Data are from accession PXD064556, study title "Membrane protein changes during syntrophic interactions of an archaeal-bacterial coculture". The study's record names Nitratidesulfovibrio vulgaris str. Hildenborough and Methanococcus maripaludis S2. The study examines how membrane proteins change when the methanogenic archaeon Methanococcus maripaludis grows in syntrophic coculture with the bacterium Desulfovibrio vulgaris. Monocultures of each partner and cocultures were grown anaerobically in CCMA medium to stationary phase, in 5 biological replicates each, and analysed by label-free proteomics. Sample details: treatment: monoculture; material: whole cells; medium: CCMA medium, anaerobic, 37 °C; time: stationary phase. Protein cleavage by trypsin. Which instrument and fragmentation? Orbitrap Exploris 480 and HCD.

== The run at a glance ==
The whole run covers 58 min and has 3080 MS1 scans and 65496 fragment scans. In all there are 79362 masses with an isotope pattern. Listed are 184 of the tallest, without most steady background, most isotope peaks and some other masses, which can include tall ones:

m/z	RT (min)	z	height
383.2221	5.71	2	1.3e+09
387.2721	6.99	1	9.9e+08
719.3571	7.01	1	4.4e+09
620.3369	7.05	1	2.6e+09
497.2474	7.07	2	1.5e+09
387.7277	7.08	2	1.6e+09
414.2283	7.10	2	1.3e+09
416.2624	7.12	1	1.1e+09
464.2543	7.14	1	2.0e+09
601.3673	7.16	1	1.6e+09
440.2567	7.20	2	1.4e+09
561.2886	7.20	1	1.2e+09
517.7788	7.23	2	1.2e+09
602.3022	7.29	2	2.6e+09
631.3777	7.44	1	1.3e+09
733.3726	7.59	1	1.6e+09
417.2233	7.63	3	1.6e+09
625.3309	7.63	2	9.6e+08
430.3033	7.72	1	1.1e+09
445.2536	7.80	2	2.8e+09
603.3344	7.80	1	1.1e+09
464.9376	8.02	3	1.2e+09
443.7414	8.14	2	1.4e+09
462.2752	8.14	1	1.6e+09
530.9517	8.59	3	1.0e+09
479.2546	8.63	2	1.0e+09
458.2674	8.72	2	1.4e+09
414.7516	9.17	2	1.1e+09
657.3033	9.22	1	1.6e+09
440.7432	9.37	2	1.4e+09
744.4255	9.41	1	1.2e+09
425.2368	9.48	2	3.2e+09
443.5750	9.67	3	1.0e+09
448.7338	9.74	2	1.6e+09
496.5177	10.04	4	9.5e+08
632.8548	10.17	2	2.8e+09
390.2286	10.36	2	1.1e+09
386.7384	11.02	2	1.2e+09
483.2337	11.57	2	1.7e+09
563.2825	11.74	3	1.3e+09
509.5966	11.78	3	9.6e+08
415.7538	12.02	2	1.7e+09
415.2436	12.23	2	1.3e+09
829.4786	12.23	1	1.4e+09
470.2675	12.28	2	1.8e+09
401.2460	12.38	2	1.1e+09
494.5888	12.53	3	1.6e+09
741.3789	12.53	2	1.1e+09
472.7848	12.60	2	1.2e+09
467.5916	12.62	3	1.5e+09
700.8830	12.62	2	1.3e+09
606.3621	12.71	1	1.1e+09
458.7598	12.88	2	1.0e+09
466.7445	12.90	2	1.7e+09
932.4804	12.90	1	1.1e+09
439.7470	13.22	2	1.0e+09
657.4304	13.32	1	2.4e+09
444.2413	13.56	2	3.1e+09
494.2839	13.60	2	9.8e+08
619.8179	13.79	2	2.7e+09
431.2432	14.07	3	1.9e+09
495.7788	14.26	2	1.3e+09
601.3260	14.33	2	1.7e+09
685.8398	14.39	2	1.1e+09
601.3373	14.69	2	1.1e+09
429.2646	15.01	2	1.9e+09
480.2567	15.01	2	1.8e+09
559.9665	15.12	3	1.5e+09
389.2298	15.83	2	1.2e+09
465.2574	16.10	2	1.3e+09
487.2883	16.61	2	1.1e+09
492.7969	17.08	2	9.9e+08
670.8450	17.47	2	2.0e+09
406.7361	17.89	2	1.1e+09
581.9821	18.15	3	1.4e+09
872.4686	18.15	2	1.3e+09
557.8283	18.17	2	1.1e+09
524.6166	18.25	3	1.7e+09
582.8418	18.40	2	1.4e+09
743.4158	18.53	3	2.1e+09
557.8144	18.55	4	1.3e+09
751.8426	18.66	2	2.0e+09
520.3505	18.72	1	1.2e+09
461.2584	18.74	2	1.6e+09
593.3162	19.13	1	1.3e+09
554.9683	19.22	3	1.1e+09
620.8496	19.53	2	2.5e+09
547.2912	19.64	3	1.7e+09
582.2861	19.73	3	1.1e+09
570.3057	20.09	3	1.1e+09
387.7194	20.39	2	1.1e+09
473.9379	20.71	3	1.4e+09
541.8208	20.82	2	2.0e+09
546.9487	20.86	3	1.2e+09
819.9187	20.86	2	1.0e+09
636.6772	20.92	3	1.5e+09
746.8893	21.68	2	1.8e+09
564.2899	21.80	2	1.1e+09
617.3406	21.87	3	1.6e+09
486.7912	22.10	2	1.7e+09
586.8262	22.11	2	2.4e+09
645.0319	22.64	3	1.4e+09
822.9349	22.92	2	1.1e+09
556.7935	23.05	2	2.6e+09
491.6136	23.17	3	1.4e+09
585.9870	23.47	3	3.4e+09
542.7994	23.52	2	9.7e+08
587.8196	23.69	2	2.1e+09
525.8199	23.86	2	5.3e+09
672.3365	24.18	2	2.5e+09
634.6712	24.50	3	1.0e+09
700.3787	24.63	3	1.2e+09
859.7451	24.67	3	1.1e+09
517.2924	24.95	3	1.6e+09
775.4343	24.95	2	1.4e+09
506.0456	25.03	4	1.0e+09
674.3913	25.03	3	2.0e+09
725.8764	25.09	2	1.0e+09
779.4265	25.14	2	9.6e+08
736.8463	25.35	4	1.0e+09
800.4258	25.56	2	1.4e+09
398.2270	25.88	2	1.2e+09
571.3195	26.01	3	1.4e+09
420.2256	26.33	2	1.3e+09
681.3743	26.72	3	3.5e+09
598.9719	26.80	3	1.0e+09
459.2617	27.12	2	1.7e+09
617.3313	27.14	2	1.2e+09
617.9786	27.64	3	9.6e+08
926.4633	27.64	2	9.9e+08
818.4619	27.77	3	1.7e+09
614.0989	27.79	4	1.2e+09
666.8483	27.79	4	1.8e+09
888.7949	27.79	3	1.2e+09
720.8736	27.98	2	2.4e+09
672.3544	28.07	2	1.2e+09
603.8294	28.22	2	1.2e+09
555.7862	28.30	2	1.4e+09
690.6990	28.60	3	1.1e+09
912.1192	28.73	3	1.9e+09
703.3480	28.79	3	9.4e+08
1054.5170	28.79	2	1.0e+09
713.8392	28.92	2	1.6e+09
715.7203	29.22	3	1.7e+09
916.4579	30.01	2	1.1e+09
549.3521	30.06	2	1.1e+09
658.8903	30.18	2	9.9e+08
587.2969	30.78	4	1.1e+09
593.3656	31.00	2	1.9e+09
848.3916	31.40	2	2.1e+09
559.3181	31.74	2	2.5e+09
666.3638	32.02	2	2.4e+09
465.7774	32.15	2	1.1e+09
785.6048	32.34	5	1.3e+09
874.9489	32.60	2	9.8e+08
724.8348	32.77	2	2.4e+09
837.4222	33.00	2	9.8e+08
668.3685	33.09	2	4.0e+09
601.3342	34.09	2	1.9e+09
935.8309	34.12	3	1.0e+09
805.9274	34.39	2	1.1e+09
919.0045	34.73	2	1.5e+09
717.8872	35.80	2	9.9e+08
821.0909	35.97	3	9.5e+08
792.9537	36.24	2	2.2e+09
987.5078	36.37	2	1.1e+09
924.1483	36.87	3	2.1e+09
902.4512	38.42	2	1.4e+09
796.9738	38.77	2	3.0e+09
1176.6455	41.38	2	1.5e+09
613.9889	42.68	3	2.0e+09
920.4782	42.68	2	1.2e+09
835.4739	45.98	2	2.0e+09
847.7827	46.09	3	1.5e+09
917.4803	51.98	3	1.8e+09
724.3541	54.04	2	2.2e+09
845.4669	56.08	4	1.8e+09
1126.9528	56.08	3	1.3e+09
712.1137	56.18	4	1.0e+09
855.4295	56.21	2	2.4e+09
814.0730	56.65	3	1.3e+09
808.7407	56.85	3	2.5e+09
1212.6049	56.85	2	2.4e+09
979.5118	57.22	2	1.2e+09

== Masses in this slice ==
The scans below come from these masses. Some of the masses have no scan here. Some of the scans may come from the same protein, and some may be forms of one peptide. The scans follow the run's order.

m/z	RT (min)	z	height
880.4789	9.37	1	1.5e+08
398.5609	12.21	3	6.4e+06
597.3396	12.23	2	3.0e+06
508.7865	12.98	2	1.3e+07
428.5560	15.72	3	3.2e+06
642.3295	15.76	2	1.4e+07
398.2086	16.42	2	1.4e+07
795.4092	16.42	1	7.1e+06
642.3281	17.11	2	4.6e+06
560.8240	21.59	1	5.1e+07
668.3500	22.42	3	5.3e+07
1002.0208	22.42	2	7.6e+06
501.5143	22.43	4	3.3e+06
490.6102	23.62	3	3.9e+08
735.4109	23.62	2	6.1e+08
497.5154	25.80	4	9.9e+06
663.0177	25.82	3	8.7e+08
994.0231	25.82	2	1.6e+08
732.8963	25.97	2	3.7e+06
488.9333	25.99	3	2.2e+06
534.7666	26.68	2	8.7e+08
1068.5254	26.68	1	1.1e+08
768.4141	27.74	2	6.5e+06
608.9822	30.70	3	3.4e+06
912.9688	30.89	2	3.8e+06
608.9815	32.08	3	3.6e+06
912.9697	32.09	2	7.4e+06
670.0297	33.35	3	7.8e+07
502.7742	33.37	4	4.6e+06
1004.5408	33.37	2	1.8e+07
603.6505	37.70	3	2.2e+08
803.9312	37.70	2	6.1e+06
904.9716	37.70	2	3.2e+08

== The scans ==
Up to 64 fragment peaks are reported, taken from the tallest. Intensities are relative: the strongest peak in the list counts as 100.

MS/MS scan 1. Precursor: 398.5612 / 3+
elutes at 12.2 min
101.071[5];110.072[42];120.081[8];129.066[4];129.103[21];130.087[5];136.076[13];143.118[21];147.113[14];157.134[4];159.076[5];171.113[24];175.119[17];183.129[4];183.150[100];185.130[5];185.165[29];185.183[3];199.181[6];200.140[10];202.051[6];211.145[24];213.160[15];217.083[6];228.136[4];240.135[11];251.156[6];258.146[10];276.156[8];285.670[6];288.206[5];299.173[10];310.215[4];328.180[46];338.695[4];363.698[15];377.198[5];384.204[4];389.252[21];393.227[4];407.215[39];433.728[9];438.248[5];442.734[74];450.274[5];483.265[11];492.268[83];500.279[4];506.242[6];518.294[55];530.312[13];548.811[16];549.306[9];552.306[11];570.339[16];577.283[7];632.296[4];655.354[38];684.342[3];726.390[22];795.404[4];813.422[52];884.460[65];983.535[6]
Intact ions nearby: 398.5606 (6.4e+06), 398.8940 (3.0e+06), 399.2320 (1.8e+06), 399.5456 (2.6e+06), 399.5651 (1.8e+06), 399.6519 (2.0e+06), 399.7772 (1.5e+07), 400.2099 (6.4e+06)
Possible peptides:
* PIVASAHETIR - 99%
Source protein: F420-dependent methylenetetrahydromethanopterin dehydrogenase (mtd, Q6M099)
Fragment ions:
- imm H, 110.072
- VA-CO internal, 143.118
- AS internal, 159.076
- VA internal, 171.113
- y1, 175.119
- a2, 183.150
- IV-CO internal, 185.165
- b2, 211.145
- IV internal, 213.160
- VAS-H2O internal, 240.135
- VAS internal, 258.146
- y2, 288.206
- b3, 310.215
- y5++, 328.180
- b7++, 338.695
- y6++, 363.698
- y3, 389.252
- y7++, 407.215
- y8-H2O++, 433.728
- y8++, 442.734
- b5-H2O, 450.274
- y9-H2O++, 483.265
- y9++, 492.268
- y4-H2O, 500.279
- y4, 518.294
- y10++, 548.811
- y5, 655.354
- y6, 726.390
- y7, 813.422
- y8, 884.460
- y9, 983.535

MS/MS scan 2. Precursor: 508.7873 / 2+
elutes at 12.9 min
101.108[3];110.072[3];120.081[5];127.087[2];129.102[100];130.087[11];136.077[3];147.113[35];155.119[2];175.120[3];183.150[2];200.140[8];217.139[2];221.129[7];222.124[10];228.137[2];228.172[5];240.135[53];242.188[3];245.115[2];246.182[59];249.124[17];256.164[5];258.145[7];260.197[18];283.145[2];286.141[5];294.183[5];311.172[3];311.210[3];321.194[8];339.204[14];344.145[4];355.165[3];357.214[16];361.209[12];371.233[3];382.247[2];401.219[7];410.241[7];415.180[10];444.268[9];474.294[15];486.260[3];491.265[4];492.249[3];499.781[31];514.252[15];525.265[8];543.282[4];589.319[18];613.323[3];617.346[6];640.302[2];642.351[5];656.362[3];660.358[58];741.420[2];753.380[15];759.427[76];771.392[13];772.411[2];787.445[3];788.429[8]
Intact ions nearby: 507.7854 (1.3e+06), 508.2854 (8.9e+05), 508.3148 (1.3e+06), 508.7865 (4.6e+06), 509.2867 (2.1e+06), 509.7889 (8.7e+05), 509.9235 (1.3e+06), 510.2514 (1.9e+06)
Possible peptides:
* EKVADIDVK - 99%
Source protein: F420-dependent methylenetetrahydromethanopterin dehydrogenase (mtd, Q6M099)
Fragment ions:
- imm K, 101.108
- y1-H2O, 129.102
- y1-NH3, 130.087
- y1, 147.113
- y2-H2O, 228.172
- b2-H2O, 240.135
- y2, 246.182
- b2, 258.145
- VAD internal, 286.141
- b3-H2O, 339.204
- DID internal, 344.145
- b3, 357.214
- y3, 361.209
- b4-H2O, 410.241
- ADID internal, 415.180
- y8++, 444.268
- y4, 474.294
- parent-H2O++, 499.781
- b5-H2O, 525.265
- b5, 543.282
- y5, 589.319
- y6-H2O, 642.351
- b6, 656.362
- y6, 660.358
- y7-H2O, 741.420
- b7-H2O, 753.380
- y7, 759.427
- b7, 771.392

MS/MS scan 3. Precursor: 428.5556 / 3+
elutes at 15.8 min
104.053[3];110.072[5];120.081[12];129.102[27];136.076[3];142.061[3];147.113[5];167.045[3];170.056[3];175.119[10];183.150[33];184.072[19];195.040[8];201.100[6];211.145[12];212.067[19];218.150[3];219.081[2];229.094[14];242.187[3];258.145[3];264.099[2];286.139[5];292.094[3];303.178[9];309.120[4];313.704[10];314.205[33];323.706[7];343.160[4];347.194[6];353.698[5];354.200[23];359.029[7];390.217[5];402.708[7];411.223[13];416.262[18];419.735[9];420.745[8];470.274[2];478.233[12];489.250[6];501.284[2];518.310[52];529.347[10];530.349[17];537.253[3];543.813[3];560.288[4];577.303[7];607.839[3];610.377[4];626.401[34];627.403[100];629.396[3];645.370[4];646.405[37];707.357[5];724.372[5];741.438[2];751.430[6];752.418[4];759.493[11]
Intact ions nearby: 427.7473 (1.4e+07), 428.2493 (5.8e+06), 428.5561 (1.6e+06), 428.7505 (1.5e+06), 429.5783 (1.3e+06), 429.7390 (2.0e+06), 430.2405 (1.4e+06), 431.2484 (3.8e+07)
Possible peptides:
* AKAM(ox)AAFVMAEK - 90%
Source protein: F420-dependent methylenetetrahydromethanopterin dehydrogenase (mtd, Q6M099)
Fragment ions:
- imm M, 104.053
- imm F, 120.081
- y1-H2O, 129.102
- y1, 147.113
- b4-NH3++, 201.100
- y2-H2O, 258.145
- y3, 347.194
- y4, 478.233
- b5, 489.250
- b6, 560.288
- y5, 577.303
- b7, 707.357
- y6, 724.372

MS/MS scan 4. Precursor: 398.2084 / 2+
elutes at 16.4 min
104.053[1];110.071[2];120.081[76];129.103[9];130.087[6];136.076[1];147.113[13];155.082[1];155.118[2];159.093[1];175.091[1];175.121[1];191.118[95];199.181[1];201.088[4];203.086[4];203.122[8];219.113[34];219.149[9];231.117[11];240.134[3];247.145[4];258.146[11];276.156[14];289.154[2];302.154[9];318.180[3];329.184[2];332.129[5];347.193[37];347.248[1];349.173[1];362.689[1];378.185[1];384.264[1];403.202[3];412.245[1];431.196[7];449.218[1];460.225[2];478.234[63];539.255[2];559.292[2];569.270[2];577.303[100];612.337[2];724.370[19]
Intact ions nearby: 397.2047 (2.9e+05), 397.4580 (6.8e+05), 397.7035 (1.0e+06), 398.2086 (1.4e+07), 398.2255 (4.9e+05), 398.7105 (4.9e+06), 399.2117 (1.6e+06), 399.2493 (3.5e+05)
Compared with scan 3, the neutral mass is about 488.24 Da lighter. Shared peaks include scan 3's y1, y3, y4, y5 and y6. Moved by the same mass: that scan's b7 to 219.113 (b2 here).
Possible peptides:
* AFVMAEK - 99%
Source protein: F420-dependent methylenetetrahydromethanopterin dehydrogenase (mtd, Q6M099)
Fragment ions:
- imm M, 104.053
- imm F, 120.081
- y1-H2O, 129.103
- y1-NH3, 130.087
- y1, 147.113
- MA-CO internal, 175.091
- a2, 191.118
- AE internal, 201.088
- MA internal, 203.086
- VM-CO internal, 203.122
- b2, 219.113
- FV-CO internal, 219.149
- VM internal, 231.117
- FV internal, 247.145
- y2-H2O, 258.146
- y2, 276.156
- y5++, 289.154
- VMA internal, 302.154
- b3, 318.180
- y3-H2O, 329.184
- MAE internal, 332.129
- y3, 347.193
- y6++, 362.689
- FVM internal, 378.185
- VMAE internal, 431.196
- b4, 449.218
- y4-H2O, 460.225
- y4, 478.234
- y5-H2O, 559.292
- y5, 577.303
- y6, 724.370

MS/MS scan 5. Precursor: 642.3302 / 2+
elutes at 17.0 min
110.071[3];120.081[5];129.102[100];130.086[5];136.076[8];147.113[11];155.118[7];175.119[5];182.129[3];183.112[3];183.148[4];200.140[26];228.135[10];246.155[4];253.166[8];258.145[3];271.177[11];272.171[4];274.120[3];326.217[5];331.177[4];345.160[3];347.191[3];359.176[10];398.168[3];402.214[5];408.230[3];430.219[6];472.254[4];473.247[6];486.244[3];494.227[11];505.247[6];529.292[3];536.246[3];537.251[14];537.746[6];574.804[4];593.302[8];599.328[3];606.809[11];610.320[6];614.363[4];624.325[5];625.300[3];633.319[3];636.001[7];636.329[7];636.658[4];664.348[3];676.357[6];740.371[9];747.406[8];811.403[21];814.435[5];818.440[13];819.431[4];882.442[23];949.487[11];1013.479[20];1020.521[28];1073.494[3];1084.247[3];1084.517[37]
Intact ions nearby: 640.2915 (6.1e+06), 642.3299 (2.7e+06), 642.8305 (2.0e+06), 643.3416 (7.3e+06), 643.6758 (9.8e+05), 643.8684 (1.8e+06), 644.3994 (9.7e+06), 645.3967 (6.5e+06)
Compared with scan 4, the neutral mass is about 488.24 Da heavier. Recurring here: that scan's y1 and y3. Shifted by that mass, divided by the ion's charge: that scan's y6++ to 606.809 (y11++ here).
Possible peptides:
* AKAMAAFVM(ox)AEK - 99%
Source protein: F420-dependent methylenetetrahydromethanopterin dehydrogenase (mtd, Q6M099)
Fragment ions:
- imm F, 120.081
- y1-H2O, 129.102
- y1-NH3, 130.086
- y1, 147.113
- b2-H2O, 182.129
- b2-NH3, 183.112
- b2, 200.140
- b3-H2O, 253.166
- y2-H2O, 258.145
- b3, 271.177
- AMAA internal, 345.160
- y3, 347.191
- b4, 402.214
- b5, 473.247
- y4, 494.227
- y5, 593.302
- y11++, 606.809
- parent-H2O++, 633.319
- y6, 740.371
- y7-CH4SO, 747.406
- y7, 811.403
- y8-CH4SO, 818.440
- y8, 882.442
- y9-CH4SO, 949.487
- y9, 1013.479
- y10-CH4SO, 1020.521
- y10, 1084.517

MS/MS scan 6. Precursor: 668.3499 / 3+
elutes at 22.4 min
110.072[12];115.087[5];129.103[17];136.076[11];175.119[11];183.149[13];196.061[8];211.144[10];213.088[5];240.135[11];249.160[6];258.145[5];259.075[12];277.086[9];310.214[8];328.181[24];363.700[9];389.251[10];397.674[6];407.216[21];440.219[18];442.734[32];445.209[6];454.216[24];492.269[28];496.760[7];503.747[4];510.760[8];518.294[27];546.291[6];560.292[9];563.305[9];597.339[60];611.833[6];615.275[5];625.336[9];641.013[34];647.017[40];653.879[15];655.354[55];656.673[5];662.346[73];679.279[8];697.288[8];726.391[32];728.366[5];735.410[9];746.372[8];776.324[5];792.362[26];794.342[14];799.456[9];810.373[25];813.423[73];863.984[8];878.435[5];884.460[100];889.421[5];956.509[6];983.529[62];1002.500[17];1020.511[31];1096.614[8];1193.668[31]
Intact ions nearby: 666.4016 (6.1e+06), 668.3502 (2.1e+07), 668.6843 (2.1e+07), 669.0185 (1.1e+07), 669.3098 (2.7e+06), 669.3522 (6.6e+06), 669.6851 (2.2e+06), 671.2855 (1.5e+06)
Against scan 1, this peptide measures about 809.37 Da heavier. Shared peaks include that scan's y6, y6++, y7, y7++, y8, y8++, y9 and y9++. Shifted by that mass: that scan's b2 to 1020.511 (b8 here).
Possible peptides:
* EM(ox)EKYIPIVASAHETIR - 99%
Source protein: F420-dependent methylenetetrahydromethanopterin dehydrogenase (mtd, Q6M099)
Fragment ions:
- imm H, 110.072
- imm Y, 136.076
- y1, 175.119
- IP-CO internal, 183.149
- IP internal, 211.144
- b2-CH4SO, 213.088
- EK-H2O internal, 240.135
- EK internal, 258.145
- b2-H2O, 259.075
- b2, 277.086
- PIV internal, 310.214
- y5++, 328.181
- y6++, 363.700
- y3, 389.251
- y7++, 407.216
- y8++, 442.734
- b7-H2O++, 445.209
- b7++, 454.216
- y9++, 492.269
- b8++, 510.760
- y4, 518.294
- b9++, 560.292
- y11++, 597.339
- y16+++, 625.336
- parent-CH4SO+++, 647.017
- y12++, 653.879
- y5, 655.354
- parent-H2O+++, 662.346
- b5-H2O, 679.279
- b5, 697.288
- y6, 726.391
- y13++, 735.410
- b6-CH4SO, 746.372
- b6-H2O, 792.362
- y14++, 799.456
- b6, 810.373
- y7, 813.423
- y15++, 863.984
- y8, 884.460
- b7-H2O, 889.421
- b8-CH4SO, 956.509
- y9, 983.529
- b8-H2O, 1002.500
- b8, 1020.511
- y10, 1096.614
- y11, 1193.668

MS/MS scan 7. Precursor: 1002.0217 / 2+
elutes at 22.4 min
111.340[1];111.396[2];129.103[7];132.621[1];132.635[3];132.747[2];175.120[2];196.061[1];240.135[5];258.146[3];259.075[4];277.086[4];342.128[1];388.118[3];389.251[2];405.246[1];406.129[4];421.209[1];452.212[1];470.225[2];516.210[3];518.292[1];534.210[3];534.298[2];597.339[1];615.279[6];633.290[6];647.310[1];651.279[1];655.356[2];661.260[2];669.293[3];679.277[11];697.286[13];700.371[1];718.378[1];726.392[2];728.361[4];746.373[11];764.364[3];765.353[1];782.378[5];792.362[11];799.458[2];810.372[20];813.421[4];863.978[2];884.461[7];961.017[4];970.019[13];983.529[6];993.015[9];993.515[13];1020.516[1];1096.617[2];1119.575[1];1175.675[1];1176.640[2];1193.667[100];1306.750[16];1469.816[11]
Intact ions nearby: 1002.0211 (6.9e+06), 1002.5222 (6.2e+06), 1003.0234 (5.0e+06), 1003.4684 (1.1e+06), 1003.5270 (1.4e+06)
Same neutral mass as scan 6, at another charge and at about the same time. Recurring here: that scan's y7, y8, y9, y10, y11, y11++, y14++ and y15++.
Possible peptides:
* EM(ox)EKYIPIVASAHETIR - 99%
Source protein: F420-dependent methylenetetrahydromethanopterin dehydrogenase (mtd, Q6M099)
Fragment ions:
- y1, 175.120
- EK-H2O internal, 240.135
- EK internal, 258.146
- b2-H2O, 259.075
- b2, 277.086
- b3-CH4SO, 342.128
- b3-H2O, 388.118
- y3, 389.251
- b3, 406.129
- EKY internal, 421.209
- b4-CH4SO, 470.225
- b4-H2O, 516.210
- y4, 518.292
- y11++, 597.339
- b5-CH4SO, 633.290
- y5, 655.356
- a5, 669.293
- b5-H2O, 679.277
- b5, 697.286
- y6, 726.392
- b6-CH4SO, 746.373
- a6, 782.378
- b6-H2O, 792.362
- y14++, 799.458
- b6, 810.372
- y7, 813.421
- y15++, 863.978
- y8, 884.461
- parent-CH4SO++, 970.019
- y9, 983.529
- parent-H2O++, 993.015
- parent-NH3++, 993.515
- b8, 1020.516
- y10, 1096.617
- b9, 1119.575
- y11-NH3, 1176.640
- y11, 1193.667
- y12, 1306.750
- y13, 1469.816

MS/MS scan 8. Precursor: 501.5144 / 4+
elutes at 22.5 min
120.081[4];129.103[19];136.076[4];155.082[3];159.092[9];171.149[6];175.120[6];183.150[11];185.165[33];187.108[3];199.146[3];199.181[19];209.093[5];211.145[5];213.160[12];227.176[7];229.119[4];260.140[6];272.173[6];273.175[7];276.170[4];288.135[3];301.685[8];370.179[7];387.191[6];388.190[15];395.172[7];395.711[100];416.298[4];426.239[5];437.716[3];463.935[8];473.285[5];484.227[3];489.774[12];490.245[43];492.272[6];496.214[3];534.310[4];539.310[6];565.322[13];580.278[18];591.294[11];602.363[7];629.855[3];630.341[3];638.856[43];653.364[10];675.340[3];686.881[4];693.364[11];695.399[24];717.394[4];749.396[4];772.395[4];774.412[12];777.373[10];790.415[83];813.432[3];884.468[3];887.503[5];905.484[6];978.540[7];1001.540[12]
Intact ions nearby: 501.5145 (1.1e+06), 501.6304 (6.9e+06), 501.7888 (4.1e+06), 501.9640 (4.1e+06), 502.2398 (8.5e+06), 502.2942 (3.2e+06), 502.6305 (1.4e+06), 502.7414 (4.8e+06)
Same neutral mass as scan 7, in a different charge state and at about the same time. The peaks in common include that scan's y1, y7 and y8.
Possible peptides:
* EM(ox)EKYIPIVASAHETIR - 90%
Source protein: F420-dependent methylenetetrahydromethanopterin dehydrogenase (mtd, Q6M099)
Fragment ions:
- imm Y, 136.076
- y1, 175.120
- y9++, 492.272
- y7, 813.432
- y8, 884.468
Probably co-isolated: ILFKNLGDGELKR, 3+, precursor 501.63. Ions: b2 227.176, y3 416.298, y5 602.363, y6 717.394, y7 774.412, y9 1001.540

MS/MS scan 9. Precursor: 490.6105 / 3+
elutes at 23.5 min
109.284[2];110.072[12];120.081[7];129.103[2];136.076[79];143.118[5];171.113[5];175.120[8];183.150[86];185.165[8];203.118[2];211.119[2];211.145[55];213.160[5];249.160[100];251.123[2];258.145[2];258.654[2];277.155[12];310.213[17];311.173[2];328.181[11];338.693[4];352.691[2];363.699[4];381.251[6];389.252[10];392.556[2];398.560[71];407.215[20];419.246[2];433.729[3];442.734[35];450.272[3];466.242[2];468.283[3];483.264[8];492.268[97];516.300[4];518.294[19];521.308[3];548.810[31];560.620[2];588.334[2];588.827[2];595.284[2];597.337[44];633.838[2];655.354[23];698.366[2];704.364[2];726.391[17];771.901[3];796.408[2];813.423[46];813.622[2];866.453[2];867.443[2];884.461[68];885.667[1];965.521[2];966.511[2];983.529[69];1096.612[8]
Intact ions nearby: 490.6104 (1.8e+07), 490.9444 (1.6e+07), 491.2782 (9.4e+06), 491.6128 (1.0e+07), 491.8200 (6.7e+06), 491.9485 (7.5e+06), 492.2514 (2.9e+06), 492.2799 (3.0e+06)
Relative to scan 1, the neutral mass is about 276.15 Da heavier. Shared peaks include that scan's y6++, y7, y7++, y8, y8++, y9, y9++ and y10++.
Possible peptides:
* YIPIVASAHETIR - 99%
Source protein: F420-dependent methylenetetrahydromethanopterin dehydrogenase (mtd, Q6M099)
Fragment ions:
- imm H, 110.072
- imm Y, 136.076
- VA-CO internal, 143.118
- VA internal, 171.113
- y1, 175.120
- IP-CO internal, 183.150
- IV-CO internal, 185.165
- IP internal, 211.145
- IV internal, 213.160
- a2, 249.160
- VAS internal, 258.145
- b2, 277.155
- PIV internal, 310.213
- y5++, 328.181
- y6++, 363.699
- PIVA internal, 381.251
- y3, 389.252
- y11+++, 398.560
- y7++, 407.215
- y8-H2O++, 433.729
- y8++, 442.734
- PIVAS internal, 468.283
- y9-H2O++, 483.264
- y9++, 492.268
- y4, 518.294
- y10++, 548.810
- y11-H2O++, 588.334
- y11-NH3++, 588.827
- y11++, 597.337
- y5, 655.354
- y6, 726.391
- y7, 813.423
- y8-H2O, 866.453
- y8, 884.461
- y9-H2O, 965.521
- y9-NH3, 966.511
- y9, 983.529
- y10, 1096.612

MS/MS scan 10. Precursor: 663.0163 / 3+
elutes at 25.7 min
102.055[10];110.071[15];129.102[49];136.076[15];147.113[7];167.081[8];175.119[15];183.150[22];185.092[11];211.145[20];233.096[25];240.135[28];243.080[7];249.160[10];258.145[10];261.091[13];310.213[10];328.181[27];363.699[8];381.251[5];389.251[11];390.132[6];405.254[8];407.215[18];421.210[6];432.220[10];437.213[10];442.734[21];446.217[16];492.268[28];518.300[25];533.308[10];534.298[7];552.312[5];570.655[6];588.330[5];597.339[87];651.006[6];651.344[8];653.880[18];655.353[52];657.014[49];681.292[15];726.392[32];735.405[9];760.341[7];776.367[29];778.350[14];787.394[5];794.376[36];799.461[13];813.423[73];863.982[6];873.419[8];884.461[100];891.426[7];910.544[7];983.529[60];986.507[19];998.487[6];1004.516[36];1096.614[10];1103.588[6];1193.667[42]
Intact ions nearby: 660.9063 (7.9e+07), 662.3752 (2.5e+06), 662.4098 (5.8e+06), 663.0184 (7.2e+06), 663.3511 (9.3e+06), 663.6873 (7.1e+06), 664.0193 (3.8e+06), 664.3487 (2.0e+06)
Relative to scan 6, the neutral mass is about 16.00 Da lighter. The peaks in common include that scan's y9++, y10, y11, y11++, y12++, y13++, y14++ and y15++. Shifted by that mass, divided by the ion's charge: that scan's b2 to 261.091, b5 to 681.292, b6 to 794.376, b7++ to 446.217, b8 to 1004.516.
Possible peptides:
* EMEKYIPIVASAHETIR - 99%
Source protein: F420-dependent methylenetetrahydromethanopterin dehydrogenase (mtd, Q6M099)
Fragment ions:
- a1, 102.055
- imm H, 110.071
- imm Y, 136.076
- y1, 175.119
- IP-CO internal, 183.150
- IP internal, 211.145
- a2, 233.096
- EK-H2O internal, 240.135
- b2-H2O, 243.080
- EK internal, 258.145
- b2, 261.091
- PIV internal, 310.213
- y5++, 328.181
- y6++, 363.699
- PIVA internal, 381.251
- y3, 389.251
- b3, 390.132
- KYI internal, 405.254
- y7++, 407.215
- EKY internal, 421.210
- b7-H2O++, 437.213
- y8++, 442.734
- b7++, 446.217
- y9++, 492.268
- y4, 518.300
- y14+++, 533.308
- y11-H2O++, 588.330
- y11++, 597.339
- y12++, 653.880
- y5, 655.353
- parent-H2O+++, 657.014
- b5, 681.292
- y6, 726.392
- y13++, 735.405
- b6-H2O, 776.367
- b6, 794.376
- y14++, 799.461
- y7, 813.423
- y15++, 863.982
- b7-H2O, 873.419
- y8, 884.461
- b7, 891.426
- y9, 983.529
- b8-H2O, 986.507
- b8, 1004.516
- y10, 1096.614
- b9, 1103.588
- y11, 1193.667

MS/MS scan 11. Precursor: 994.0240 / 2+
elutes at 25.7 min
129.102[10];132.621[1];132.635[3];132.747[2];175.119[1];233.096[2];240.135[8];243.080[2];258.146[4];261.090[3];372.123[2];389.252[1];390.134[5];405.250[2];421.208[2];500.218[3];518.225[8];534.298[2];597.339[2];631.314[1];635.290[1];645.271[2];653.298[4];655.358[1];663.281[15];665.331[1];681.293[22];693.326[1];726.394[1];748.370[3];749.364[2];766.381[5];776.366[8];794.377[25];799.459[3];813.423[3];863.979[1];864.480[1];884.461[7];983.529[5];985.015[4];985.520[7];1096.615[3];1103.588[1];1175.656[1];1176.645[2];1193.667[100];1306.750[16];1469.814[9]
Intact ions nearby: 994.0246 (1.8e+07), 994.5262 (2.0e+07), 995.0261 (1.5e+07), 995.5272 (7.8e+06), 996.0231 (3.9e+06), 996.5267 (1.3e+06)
Same neutral mass as scan 10, at another charge and at about the same time. Recurring here: that scan's y7, y8, y9, y10, y11, y11++, y14++ and y15++.
Possible peptides:
* EMEKYIPIVASAHETIR - 99%
Source protein: F420-dependent methylenetetrahydromethanopterin dehydrogenase (mtd, Q6M099)
Fragment ions:
- y1, 175.119
- a2, 233.096
- EK-H2O internal, 240.135
- b2-H2O, 243.080
- EK internal, 258.146
- b2, 261.090
- b3-H2O, 372.123
- y3, 389.252
- b3, 390.134
- KYI internal, 405.250
- EKY internal, 421.208
- b4-H2O, 500.218
- b4, 518.225
- y11++, 597.339
- a5, 653.298
- y5, 655.358
- b5-H2O, 663.281
- b5, 681.293
- y6, 726.394
- a6, 766.381
- b6-H2O, 776.366
- b6, 794.377
- y14++, 799.459
- y7, 813.423
- y15++, 863.979
- y15++ iso1, 864.480
- y8, 884.461
- y9, 983.529
- parent-H2O++, 985.015
- parent-H2O++ iso1, 985.520
- y10, 1096.615
- b9, 1103.588
- y11-H2O, 1175.656
- y11-NH3, 1176.645
- y11, 1193.667
- y12, 1306.750
- y13, 1469.814

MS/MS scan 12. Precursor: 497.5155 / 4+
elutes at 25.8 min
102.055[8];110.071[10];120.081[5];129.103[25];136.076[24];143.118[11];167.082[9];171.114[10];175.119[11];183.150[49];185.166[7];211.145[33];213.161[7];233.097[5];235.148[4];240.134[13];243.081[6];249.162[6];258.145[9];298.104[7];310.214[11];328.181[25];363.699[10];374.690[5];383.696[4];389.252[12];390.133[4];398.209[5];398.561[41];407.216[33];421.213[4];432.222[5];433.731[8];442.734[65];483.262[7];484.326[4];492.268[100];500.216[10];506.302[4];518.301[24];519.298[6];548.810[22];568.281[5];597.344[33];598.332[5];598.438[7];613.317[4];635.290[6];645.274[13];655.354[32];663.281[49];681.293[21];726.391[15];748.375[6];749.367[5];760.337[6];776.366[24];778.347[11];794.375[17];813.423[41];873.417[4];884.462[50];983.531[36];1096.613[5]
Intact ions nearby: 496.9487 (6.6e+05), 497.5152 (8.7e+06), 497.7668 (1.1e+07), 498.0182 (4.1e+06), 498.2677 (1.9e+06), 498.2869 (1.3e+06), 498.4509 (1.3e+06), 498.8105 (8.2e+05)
Same neutral mass as scan 11, at another charge and at about the same time. Recurring here: that scan's y1, y3, y5, y6, y7, y8, y9 and y10.
Possible peptides:
* EMEKYIPIVASAHETIR - 99%
Source protein: F420-dependent methylenetetrahydromethanopterin dehydrogenase (mtd, Q6M099)
Fragment ions:
- a1, 102.055
- imm H, 110.071
- imm Y, 136.076
- VA-CO internal, 143.118
- VA internal, 171.114
- y1, 175.119
- IP-CO internal, 183.150
- IV-CO internal, 185.166
- IP internal, 211.145
- IV internal, 213.161
- a2, 233.097
- EK-H2O internal, 240.134
- b2-H2O, 243.081
- EK internal, 258.145
- PIV internal, 310.214
- y5++, 328.181
- y6++, 363.699
- y3, 389.252
- b3, 390.133
- y7-H2O++, 398.209
- y11+++, 398.561
- y7++, 407.216
- EKY internal, 421.213
- y8-H2O++, 433.731
- y8++, 442.734
- y9-H2O++, 483.262
- y9++, 492.268
- b4-H2O, 500.216
- y10++, 548.810
- y5, 655.354
- b5-H2O, 663.281
- b5, 681.293
- y6, 726.391
- b6-H2O, 776.366
- b6, 794.375
- y7, 813.423
- b7-H2O, 873.417
- y8, 884.462
- y9, 983.531
- y10, 1096.613

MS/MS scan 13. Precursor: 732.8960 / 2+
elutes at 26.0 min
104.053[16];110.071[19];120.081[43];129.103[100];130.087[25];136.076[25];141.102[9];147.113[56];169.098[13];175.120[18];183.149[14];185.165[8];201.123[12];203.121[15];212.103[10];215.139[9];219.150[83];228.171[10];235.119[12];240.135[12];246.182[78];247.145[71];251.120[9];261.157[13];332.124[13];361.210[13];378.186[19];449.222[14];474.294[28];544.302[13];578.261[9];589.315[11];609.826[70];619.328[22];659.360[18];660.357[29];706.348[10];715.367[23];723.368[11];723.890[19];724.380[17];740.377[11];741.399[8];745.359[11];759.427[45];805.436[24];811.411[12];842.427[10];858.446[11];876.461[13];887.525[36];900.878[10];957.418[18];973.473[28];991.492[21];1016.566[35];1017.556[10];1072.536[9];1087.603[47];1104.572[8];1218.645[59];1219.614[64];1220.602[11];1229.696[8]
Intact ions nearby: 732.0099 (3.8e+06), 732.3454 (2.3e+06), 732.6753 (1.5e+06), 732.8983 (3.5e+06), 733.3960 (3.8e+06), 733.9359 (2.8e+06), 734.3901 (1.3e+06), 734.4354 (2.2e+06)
Against scan 2, this peptide measures about 448.22 Da heavier. Recurring here: that scan's y1, y2, y3, y4, y5, y6 and y7. Moved by the same mass: scan 2's b3 to 805.436 (b7 here), b5 to 991.492 (b9 here), b6 to 1104.572 (b10 here), b7 to 1219.614 (b11 here).
Possible peptides:
* FVMAEKVADIDVK - 99%
Source protein: F420-dependent methylenetetrahydromethanopterin dehydrogenase (mtd, Q6M099)
Fragment ions:
- imm M, 104.053
- imm F, 120.081
- y1-H2O, 129.103
- y1-NH3, 130.087
- y1, 147.113
- a2, 219.150
- y2-H2O, 228.171
- y2, 246.182
- b2, 247.145
- y3, 361.210
- b3, 378.186
- b4, 449.222
- y4, 474.294
- y10++, 544.302
- b5, 578.261
- y5, 589.315
- y11++, 609.826
- y12++, 659.360
- y6, 660.357
- parent-H2O++, 723.890
- parent-NH3++, 724.380
- y7, 759.427
- b7, 805.436
- b8-H2O, 858.446
- b8, 876.461
- y8, 887.525
- b9-H2O, 973.473
- b9, 991.492
- y9, 1016.566
- y10, 1087.603
- b10, 1104.572
- y11, 1218.645
- b11, 1219.614

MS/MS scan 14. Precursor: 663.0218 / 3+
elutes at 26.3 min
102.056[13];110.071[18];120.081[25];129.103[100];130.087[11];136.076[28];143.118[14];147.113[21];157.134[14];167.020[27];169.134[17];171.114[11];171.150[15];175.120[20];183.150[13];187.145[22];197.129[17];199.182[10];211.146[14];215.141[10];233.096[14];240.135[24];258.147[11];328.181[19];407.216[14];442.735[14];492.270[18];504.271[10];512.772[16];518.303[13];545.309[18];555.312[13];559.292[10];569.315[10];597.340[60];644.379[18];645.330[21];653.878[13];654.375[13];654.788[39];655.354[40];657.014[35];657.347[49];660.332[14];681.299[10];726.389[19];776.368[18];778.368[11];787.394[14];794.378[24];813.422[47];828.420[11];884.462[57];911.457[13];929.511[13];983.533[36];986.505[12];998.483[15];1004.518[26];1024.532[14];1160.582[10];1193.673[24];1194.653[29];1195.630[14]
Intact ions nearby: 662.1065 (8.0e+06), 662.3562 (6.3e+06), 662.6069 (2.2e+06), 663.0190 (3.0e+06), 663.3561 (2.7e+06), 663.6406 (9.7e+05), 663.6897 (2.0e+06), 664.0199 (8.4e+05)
The same neutral mass as scan 11, in a different charge state. Shared peaks include that scan's y1, y5, y6, y7, y8, y9, y11 and y11++.
Possible peptides:
* EMEKYIPIVASAHETIR - 99%
Source protein: F420-dependent methylenetetrahydromethanopterin dehydrogenase (mtd, Q6M099)
Fragment ions:
- a1, 102.056
- imm H, 110.071
- imm Y, 136.076
- VA-CO internal, 143.118
- VA internal, 171.114
- y1, 175.120
- IP-CO internal, 183.150
- TI-CO internal, 187.145
- TI-H2O internal, 197.129
- IP internal, 211.146
- TI internal, 215.141
- a2, 233.096
- EK-H2O internal, 240.135
- EK internal, 258.147
- y5++, 328.181
- y7++, 407.216
- y8++, 442.735
- y9++, 492.270
- y4, 518.303
- y11++, 597.340
- y12++, 653.878
- y12++ iso1, 654.375
- y5, 655.354
- parent-H2O+++, 657.014
- parent-NH3+++, 657.347
- b5, 681.299
- y6, 726.389
- b6-H2O, 776.368
- b6, 794.378
- y7, 813.422
- y8, 884.462
- y16++, 929.511
- y9, 983.533
- b8-H2O, 986.505
- b8, 1004.518
- y11, 1193.673

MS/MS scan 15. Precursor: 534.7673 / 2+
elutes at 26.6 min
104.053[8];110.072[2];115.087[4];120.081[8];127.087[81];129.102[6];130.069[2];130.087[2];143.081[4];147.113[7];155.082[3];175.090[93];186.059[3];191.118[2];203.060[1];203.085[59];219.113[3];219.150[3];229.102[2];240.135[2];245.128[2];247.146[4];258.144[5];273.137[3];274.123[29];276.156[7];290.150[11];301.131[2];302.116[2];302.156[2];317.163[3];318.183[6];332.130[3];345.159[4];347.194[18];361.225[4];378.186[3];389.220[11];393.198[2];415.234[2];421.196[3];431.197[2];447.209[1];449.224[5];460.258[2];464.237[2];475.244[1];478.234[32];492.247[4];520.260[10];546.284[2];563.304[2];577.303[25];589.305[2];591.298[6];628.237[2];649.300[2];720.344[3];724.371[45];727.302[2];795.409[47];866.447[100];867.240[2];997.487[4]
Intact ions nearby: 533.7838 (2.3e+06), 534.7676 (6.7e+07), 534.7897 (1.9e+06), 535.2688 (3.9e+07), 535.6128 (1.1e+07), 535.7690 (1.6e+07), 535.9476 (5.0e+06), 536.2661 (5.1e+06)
Against scan 4, this peptide measures about 273.12 Da heavier. Shared peaks include that scan's y1, y2, y3, y4, y5 and y6. Shifted by that mass: scan 4's b3 to 591.298 (b6 here).
Possible peptides:
* AMAAFVMAEK - 99%
Source protein: F420-dependent methylenetetrahydromethanopterin dehydrogenase (mtd, Q6M099)
Fragment ions:
- imm M, 104.053
- AA-CO internal, 115.087
- imm F, 120.081
- y1-H2O, 129.102
- y1-NH3, 130.087
- AA internal, 143.081
- y1, 147.113
- a2, 175.090
- AF-CO internal, 191.118
- b2, 203.085
- AF internal, 219.113
- FV-CO internal, 219.150
- FV internal, 247.146
- y2-H2O, 258.144
- b3, 274.123
- y2, 276.156
- AAF internal, 290.150
- VMA internal, 302.156
- a4, 317.163
- AFV internal, 318.183
- MAE internal, 332.130
- b4, 345.159
- y3, 347.194
- FVM internal, 378.186
- AAFV internal, 389.220
- VMAE internal, 431.197
- AFVM internal, 449.224
- y4, 478.234
- a6, 563.304
- y5, 577.303
- b6, 591.298
- y6, 724.371
- y7, 795.409
- y8, 866.447
- y9, 997.487

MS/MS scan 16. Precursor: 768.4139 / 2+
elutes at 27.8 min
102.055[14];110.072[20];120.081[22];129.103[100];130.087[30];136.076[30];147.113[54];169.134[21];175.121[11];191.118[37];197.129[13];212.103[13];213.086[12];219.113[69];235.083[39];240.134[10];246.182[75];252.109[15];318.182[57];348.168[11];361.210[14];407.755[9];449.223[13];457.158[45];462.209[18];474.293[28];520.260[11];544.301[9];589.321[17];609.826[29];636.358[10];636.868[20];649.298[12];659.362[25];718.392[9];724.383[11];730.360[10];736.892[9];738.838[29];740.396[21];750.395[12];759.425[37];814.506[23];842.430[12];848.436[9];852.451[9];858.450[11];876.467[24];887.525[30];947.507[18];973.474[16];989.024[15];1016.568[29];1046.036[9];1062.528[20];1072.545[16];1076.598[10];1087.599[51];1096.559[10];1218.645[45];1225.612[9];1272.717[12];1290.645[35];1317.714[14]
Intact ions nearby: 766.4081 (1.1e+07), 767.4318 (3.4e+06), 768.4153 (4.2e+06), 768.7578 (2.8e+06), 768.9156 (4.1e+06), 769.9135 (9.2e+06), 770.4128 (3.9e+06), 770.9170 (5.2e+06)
Compared with scan 13, this peptide measures about 71.04 Da heavier. Shared peaks include that scan's y7, y8, y9, y10, y10++, y11, y11++ and y12++. Moved by the same mass: that scan's b2 to 318.182 (b3 here), b3 to 449.223 (b4 here), b4 to 520.260 (b5 here), b5 to 649.298 (b6 here), b7 to 876.467 (b8 here).
Possible peptides:
* AFVMAEKVADIDVK - 99%
Source protein: F420-dependent methylenetetrahydromethanopterin dehydrogenase (mtd, Q6M099)
Fragment ions:
- imm E, 102.055
- imm F, 120.081
- y1-H2O, 129.103
- y1-NH3, 130.087
- y1, 147.113
- a2, 191.118
- b2, 219.113
- y2, 246.182
- b3, 318.182
- y3, 361.210
- b4, 449.223
- y4, 474.293
- b5, 520.260
- y10++, 544.301
- y5, 589.321
- y11++, 609.826
- b6, 649.298
- y12++, 659.362
- y13-NH3++, 724.383
- y7, 759.425
- b8-H2O, 858.450
- b8, 876.467
- y8, 887.525
- b9, 947.507
- y9, 1016.568
- b10, 1062.528
- y10, 1087.599
- y11, 1218.645
- b12, 1290.645
- y12, 1317.714

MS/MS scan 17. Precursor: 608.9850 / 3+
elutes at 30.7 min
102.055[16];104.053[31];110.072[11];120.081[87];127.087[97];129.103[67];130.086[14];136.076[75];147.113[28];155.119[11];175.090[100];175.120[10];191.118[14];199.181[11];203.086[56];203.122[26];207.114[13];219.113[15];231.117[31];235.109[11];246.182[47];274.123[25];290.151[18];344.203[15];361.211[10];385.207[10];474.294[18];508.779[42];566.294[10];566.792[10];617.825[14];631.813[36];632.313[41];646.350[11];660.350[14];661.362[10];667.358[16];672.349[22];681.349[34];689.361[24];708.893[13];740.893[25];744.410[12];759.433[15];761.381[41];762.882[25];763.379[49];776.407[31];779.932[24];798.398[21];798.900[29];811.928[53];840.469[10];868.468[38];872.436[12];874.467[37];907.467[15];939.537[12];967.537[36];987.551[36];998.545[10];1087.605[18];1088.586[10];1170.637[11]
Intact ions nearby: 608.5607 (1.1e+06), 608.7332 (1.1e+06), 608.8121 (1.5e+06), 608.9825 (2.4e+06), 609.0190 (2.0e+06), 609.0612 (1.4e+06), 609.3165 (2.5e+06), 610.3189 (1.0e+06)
Relative to scan 16, this peptide measures about 289.12 Da heavier. The peaks in common include that scan's y1, y2, y3, y4, y7 and y10.
Possible peptides:
* AMAAFVM(ox)AEKVADIDVK - 99%
Source protein: F420-dependent methylenetetrahydromethanopterin dehydrogenase (mtd, Q6M099)
Fragment ions:
- imm E, 102.055
- imm M, 104.053
- imm F, 120.081
- y1-H2O, 129.103
- y1-NH3, 130.086
- y1, 147.113
- a2, 175.090
- b2, 203.086
- y2, 246.182
- b3, 274.123
- AAF internal, 290.151
- y3, 361.211
- y4, 474.294
- y11++, 617.825
- y6, 660.350
- y12++, 667.358
- y13-CH4SO++, 708.893
- y13++, 740.893
- y14-CH4SO++, 744.410
- y7, 759.433
- y14++, 776.407
- y15-CH4SO++, 779.932
- y15++, 811.928
- y9-H2O, 998.545
- y10, 1087.605
- y11-CH4SO, 1170.637

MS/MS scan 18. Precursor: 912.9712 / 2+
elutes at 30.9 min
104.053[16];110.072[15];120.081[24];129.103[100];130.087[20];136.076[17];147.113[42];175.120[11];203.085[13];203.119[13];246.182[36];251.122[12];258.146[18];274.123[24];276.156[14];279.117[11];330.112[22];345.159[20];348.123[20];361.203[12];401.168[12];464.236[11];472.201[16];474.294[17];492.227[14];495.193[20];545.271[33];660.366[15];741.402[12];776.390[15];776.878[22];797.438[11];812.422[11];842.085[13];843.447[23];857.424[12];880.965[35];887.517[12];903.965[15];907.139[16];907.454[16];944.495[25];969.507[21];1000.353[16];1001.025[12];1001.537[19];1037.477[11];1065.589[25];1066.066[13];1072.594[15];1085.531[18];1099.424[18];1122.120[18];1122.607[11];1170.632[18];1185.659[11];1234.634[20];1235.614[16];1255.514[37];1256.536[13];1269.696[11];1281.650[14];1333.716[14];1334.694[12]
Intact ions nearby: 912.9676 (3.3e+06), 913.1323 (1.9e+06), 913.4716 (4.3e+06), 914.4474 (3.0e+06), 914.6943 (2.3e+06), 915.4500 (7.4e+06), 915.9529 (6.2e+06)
Same neutral mass as scan 17, in a different charge state and at about the same time. The peaks in common include scan 17's b2, b3, y1, y2, y3, y4 and y6.
Possible peptides:
* AMAAFVM(ox)AEKVADIDVK - 99%
Source protein: F420-dependent methylenetetrahydromethanopterin dehydrogenase (mtd, Q6M099)
Fragment ions:
- imm M, 104.053
- imm F, 120.081
- y1-H2O, 129.103
- y1-NH3, 130.087
- y1, 147.113
- b2, 203.085
- y2, 246.182
- b3, 274.123
- M(ox)AE-H2O internal, 330.112
- b4, 345.159
- M(ox)AE internal, 348.123
- y3, 361.203
- a5, 464.236
- y4, 474.294
- b5, 492.227
- y6, 660.366
- parent-CH4SO++, 880.965
- y8, 887.517
- parent-H2O++, 903.965
- y11-CH4SO, 1170.632
- y11, 1234.634
- y12, 1333.716

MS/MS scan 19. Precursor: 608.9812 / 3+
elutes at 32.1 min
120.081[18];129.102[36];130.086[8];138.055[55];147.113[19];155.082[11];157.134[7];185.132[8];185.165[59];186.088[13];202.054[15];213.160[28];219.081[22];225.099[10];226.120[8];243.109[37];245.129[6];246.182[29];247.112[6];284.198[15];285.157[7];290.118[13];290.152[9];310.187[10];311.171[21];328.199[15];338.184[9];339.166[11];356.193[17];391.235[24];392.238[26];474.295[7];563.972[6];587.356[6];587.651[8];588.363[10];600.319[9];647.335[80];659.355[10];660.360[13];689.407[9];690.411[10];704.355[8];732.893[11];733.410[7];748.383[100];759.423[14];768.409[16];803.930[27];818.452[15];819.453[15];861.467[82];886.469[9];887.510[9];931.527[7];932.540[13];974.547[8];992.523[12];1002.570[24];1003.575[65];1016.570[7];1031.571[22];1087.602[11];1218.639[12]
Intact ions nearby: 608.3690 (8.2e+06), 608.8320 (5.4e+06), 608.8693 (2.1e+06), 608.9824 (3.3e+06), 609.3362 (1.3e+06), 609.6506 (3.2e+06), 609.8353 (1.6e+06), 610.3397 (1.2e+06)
The same neutral mass as scan 18, in a different charge state. A modification may sit on another residue here, which would move the fragments between the two sites. Shared peaks include scan 18's y1, y2, y4, y6 and y8.
Possible peptides:
* AM(ox)AAFVMAEKVADIDVK - 99%
Source protein: F420-dependent methylenetetrahydromethanopterin dehydrogenase (mtd, Q6M099)
Fragment ions:
- imm F, 120.081
- y1-H2O, 129.102
- y1-NH3, 130.086
- y1, 147.113
- b2-CH4SO, 155.082
- b2, 219.081
- b3-CH4SO, 226.120
- y2, 246.182
- b3, 290.118
- y4, 474.295
- parent-CH4SO+++, 587.651
- y12++, 659.355
- y6, 660.360
- y13++, 732.893
- y7, 759.423
- y14++, 768.409
- y15++, 803.930
- y8, 887.510
- y9, 1016.570
- y10, 1087.602
- y11, 1218.639

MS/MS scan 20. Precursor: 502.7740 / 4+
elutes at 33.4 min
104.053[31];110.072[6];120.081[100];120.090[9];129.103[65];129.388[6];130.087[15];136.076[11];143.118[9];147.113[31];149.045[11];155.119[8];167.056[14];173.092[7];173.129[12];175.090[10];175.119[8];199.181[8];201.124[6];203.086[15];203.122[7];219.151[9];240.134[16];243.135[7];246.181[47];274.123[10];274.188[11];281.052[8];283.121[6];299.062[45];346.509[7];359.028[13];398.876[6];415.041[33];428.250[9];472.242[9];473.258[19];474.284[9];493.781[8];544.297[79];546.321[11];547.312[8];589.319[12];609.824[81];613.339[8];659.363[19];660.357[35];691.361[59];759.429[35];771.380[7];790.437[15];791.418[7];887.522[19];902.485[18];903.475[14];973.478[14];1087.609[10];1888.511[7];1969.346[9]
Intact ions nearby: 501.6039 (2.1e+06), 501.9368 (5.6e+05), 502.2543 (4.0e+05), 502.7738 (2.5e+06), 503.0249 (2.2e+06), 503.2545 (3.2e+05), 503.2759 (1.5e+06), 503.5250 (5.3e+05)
Compared with scan 16, the neutral mass is about 472.25 Da heavier. Shared peaks include scan 16's y2, y4, y5, y7, y8, y10, y11++ and y12++. Shifted by that mass: scan 16's b2 to 691.361 (b7 here), b3 to 790.437 (b8 here).
Possible peptides:
* AKAMAAFVMAEKVADIDVK - 99%
Source protein: F420-dependent methylenetetrahydromethanopterin dehydrogenase (mtd, Q6M099)
Fragment ions:
- imm M, 104.053
- imm F, 120.081
- y1-H2O, 129.103
- y1-NH3, 130.087
- y1, 147.113
- AM-CO internal, 175.090
- AM internal, 203.086
- y2, 246.181
- AMA internal, 274.123
- AEKV internal, 428.250
- b5, 473.258
- y4, 474.284
- b6, 544.297
- y5, 589.319
- y11++, 609.824
- y12++, 659.363
- y6, 660.357
- b7, 691.361
- y7, 759.429
- b8, 790.437
- y8, 887.522
- b9-H2O, 903.475
- y10, 1087.609

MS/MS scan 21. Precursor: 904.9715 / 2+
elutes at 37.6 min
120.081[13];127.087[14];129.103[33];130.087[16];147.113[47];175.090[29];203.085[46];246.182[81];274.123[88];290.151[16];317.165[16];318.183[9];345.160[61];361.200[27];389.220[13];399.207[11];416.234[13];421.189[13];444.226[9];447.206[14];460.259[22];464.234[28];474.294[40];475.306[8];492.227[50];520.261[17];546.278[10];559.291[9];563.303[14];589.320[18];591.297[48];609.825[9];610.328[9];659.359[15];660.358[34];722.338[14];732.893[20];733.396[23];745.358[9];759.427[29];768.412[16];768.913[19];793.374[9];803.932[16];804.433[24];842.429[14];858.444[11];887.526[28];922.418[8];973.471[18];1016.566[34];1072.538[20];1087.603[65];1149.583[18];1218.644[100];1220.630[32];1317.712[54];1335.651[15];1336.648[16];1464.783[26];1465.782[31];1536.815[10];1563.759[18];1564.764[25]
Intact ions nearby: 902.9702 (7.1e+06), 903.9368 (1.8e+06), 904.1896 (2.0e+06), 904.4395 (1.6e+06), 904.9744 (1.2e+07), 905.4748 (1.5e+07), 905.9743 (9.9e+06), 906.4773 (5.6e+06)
Compared with scan 19, this peptide measures about 15.99 Da lighter. Shared peaks include scan 19's y8, y9, y10, y11, y12++, y13++, y14++ and y15++. Moved by the same mass: that scan's b2 to 203.085, b3 to 274.123.
Possible peptides:
* AMAAFVMAEKVADIDVK - 99%
Source protein: F420-dependent methylenetetrahydromethanopterin dehydrogenase (mtd, Q6M099)
Fragment ions:
- imm F, 120.081
- y1-H2O, 129.103
- y1-NH3, 130.087
- y1, 147.113
- a2, 175.090
- b2, 203.085
- y2, 246.182
- b3, 274.123
- AAF internal, 290.151
- a4, 317.165
- AFV internal, 318.183
- b4, 345.160
- AAFV internal, 389.220
- MAAF internal, 421.189
- a5, 464.234
- y4, 474.294
- b5, 492.227
- a6, 563.303
- y5, 589.320
- b6, 591.297
- y11++, 609.825
- y11++ iso1, 610.328
- y12++, 659.359
- y6, 660.358
- b7, 722.338
- y13++, 732.893
- y13++ iso1, 733.396
- y7, 759.427
- y14++, 768.412
- y14++ iso1, 768.913
- b8, 793.374
- y15++, 803.932
- y15++ iso1, 804.433
- y8, 887.526
- b9, 922.418
- y9, 1016.566
- y10, 1087.603
- b11, 1149.583
- y11, 1218.644
- b12, 1220.630
- y12, 1317.712
- b13, 1335.651
- b13 iso1, 1336.648
- y13, 1464.783
- y13 iso1, 1465.782
- b15, 1563.759
- b15 iso1, 1564.764

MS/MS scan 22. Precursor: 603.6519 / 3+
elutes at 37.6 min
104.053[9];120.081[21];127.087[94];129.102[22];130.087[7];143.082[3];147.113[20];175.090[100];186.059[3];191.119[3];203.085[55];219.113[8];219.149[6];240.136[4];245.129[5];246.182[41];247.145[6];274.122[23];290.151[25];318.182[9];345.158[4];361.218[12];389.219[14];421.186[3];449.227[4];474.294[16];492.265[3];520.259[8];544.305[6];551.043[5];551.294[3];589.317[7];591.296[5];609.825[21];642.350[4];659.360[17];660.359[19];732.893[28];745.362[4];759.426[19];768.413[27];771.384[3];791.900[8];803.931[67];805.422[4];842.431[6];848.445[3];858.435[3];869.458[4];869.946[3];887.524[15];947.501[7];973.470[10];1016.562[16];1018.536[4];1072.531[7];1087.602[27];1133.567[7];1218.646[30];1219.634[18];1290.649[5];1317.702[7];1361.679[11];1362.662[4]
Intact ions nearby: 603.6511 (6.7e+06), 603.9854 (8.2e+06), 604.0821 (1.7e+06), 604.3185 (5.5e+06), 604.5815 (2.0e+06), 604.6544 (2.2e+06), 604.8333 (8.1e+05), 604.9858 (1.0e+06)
The same neutral mass as scan 21, at another charge and at about the same time. Shared peaks include that scan's y10, y11, y11++, y12, y12++, y13++, y14++ and y15++.
Possible peptides:
* AMAAFVMAEKVADIDVK - 99%
Source protein: F420-dependent methylenetetrahydromethanopterin dehydrogenase (mtd, Q6M099)
Fragment ions:
- imm M, 104.053
- imm F, 120.081
- y1-H2O, 129.102
- y1-NH3, 130.087
- AA internal, 143.082
- y1, 147.113
- a2, 175.090
- AF-CO internal, 191.119
- b2, 203.085
- AF internal, 219.113
- FV-CO internal, 219.149
- y2, 246.182
- FV internal, 247.145
- b3, 274.122
- AAF internal, 290.151
- AFV internal, 318.182
- b4, 345.158
- AAFV internal, 389.219
- AFVM internal, 449.227
- y4, 474.294
- y10++, 544.305
- y5, 589.317
- b6, 591.296
- y11++, 609.825
- y6-H2O, 642.350
- y12++, 659.360
- y6, 660.359
- y13++, 732.893
- y7, 759.426
- y14++, 768.413
- y15++, 803.931
- y16++, 869.458
- y8, 887.524
- y9, 1016.562
- y10, 1087.602
- y11, 1218.646
- y12, 1317.702

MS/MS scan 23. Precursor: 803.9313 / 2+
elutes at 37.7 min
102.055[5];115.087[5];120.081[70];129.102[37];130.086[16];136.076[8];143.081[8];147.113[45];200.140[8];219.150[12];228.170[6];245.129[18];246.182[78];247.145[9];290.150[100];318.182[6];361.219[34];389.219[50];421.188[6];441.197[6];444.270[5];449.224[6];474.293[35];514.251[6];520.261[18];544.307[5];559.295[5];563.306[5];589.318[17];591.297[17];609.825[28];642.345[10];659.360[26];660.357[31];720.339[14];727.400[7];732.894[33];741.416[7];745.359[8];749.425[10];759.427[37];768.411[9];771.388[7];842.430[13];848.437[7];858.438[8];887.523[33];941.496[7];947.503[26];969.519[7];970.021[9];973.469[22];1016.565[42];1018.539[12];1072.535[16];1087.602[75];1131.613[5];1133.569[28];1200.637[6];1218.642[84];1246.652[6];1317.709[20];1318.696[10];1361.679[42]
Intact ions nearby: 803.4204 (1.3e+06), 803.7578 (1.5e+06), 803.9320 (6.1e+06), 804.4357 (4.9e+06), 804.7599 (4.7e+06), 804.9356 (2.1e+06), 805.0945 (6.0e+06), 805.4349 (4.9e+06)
Against scan 16, the neutral mass is about 71.03 Da heavier. Shared peaks include that scan's y8, y9, y10, y10++, y11, y11++, y12 and y12++. Shifted by that mass: scan 16's b2 to 290.150 (b3 here), b3 to 389.219 (b4 here), b4 to 520.261 (b5 here), b5 to 591.297 (b6 here), b6 to 720.339 (b7 here).
Possible peptides:
* AAFVMAEKVADIDVK - 99%
Source protein: F420-dependent methylenetetrahydromethanopterin dehydrogenase (mtd, Q6M099)
Fragment ions:
- imm E, 102.055
- a2, 115.087
- imm F, 120.081
- y1-H2O, 129.102
- y1-NH3, 130.086
- b2, 143.081
- y1, 147.113
- FV-CO internal, 219.150
- y2-H2O, 228.170
- y2, 246.182
- FV internal, 247.145
- b3, 290.150
- AFV internal, 318.182
- b4, 389.219
- AFVM internal, 449.224
- y4, 474.293
- b5, 520.261
- y10++, 544.307
- a6, 563.306
- y5, 589.318
- b6, 591.297
- y11++, 609.825
- y6-H2O, 642.345
- y12++, 659.360
- y6, 660.357
- b7, 720.339
- y13++, 732.894
- y7-H2O, 741.416
- y7, 759.427
- y14++, 768.411
- b8, 848.437
- y8, 887.523
- b9, 947.503
- y9, 1016.565
- b10, 1018.539
- y10, 1087.602
- b11, 1133.569
- y11-H2O, 1200.637
- y11, 1218.642
- b12, 1246.652
- y12, 1317.709
- b13, 1361.679

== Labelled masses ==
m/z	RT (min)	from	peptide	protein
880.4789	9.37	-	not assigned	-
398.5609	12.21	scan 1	PIVASAHETIR	mtd
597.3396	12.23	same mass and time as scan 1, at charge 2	PIVASAHETIR	mtd
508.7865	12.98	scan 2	EKVADIDVK	mtd
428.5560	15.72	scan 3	AKAM(ox)AAFVMAEK	mtd
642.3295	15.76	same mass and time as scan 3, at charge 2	AKAM(ox)AAFVMAEK	mtd
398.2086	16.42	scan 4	AFVMAEK	mtd
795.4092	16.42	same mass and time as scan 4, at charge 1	AFVMAEK	mtd
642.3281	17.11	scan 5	AKAMAAFVM(ox)AEK	mtd
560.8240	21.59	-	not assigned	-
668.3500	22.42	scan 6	EM(ox)EKYIPIVASAHETIR	mtd
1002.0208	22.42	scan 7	EM(ox)EKYIPIVASAHETIR	mtd
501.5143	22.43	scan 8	EM(ox)EKYIPIVASAHETIR	mtd
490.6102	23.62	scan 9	YIPIVASAHETIR	mtd
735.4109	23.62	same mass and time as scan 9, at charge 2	YIPIVASAHETIR	mtd
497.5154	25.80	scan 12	EMEKYIPIVASAHETIR	mtd
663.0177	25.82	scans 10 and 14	EMEKYIPIVASAHETIR	mtd
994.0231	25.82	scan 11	EMEKYIPIVASAHETIR	mtd
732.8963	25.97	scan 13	FVMAEKVADIDVK	mtd
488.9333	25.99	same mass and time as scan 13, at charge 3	FVMAEKVADIDVK	mtd
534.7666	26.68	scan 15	AMAAFVMAEK	mtd
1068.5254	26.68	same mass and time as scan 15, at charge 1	AMAAFVMAEK	mtd
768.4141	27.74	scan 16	AFVMAEKVADIDVK	mtd
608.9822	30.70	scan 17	AMAAFVM(ox)AEKVADIDVK	mtd
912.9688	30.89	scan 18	AMAAFVM(ox)AEKVADIDVK	mtd
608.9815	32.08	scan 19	AM(ox)AAFVMAEKVADIDVK	mtd
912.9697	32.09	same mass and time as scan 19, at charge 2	AM(ox)AAFVMAEKVADIDVK	mtd
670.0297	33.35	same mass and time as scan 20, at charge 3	AKAMAAFVMAEKVADIDVK	mtd
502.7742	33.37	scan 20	AKAMAAFVMAEKVADIDVK	mtd
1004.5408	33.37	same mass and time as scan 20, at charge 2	AKAMAAFVMAEKVADIDVK	mtd
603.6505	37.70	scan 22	AMAAFVMAEKVADIDVK	mtd
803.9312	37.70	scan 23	AAFVMAEKVADIDVK	mtd
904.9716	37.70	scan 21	AMAAFVMAEKVADIDVK	mtd

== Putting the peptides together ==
- Scans 1, 2, 3, 4, 5, 6, 7, 8, 9, 10, 11, 12, 13, 14, 15, 16, 17, 18, 19, 20, 21, 22 and 23: 12 peptides of F420-dependent methylenetetrahydromethanopterin dehydrogenase (mtd, Q6M099). These scans cover residues 195-213 and 220-236 of its 277 residues.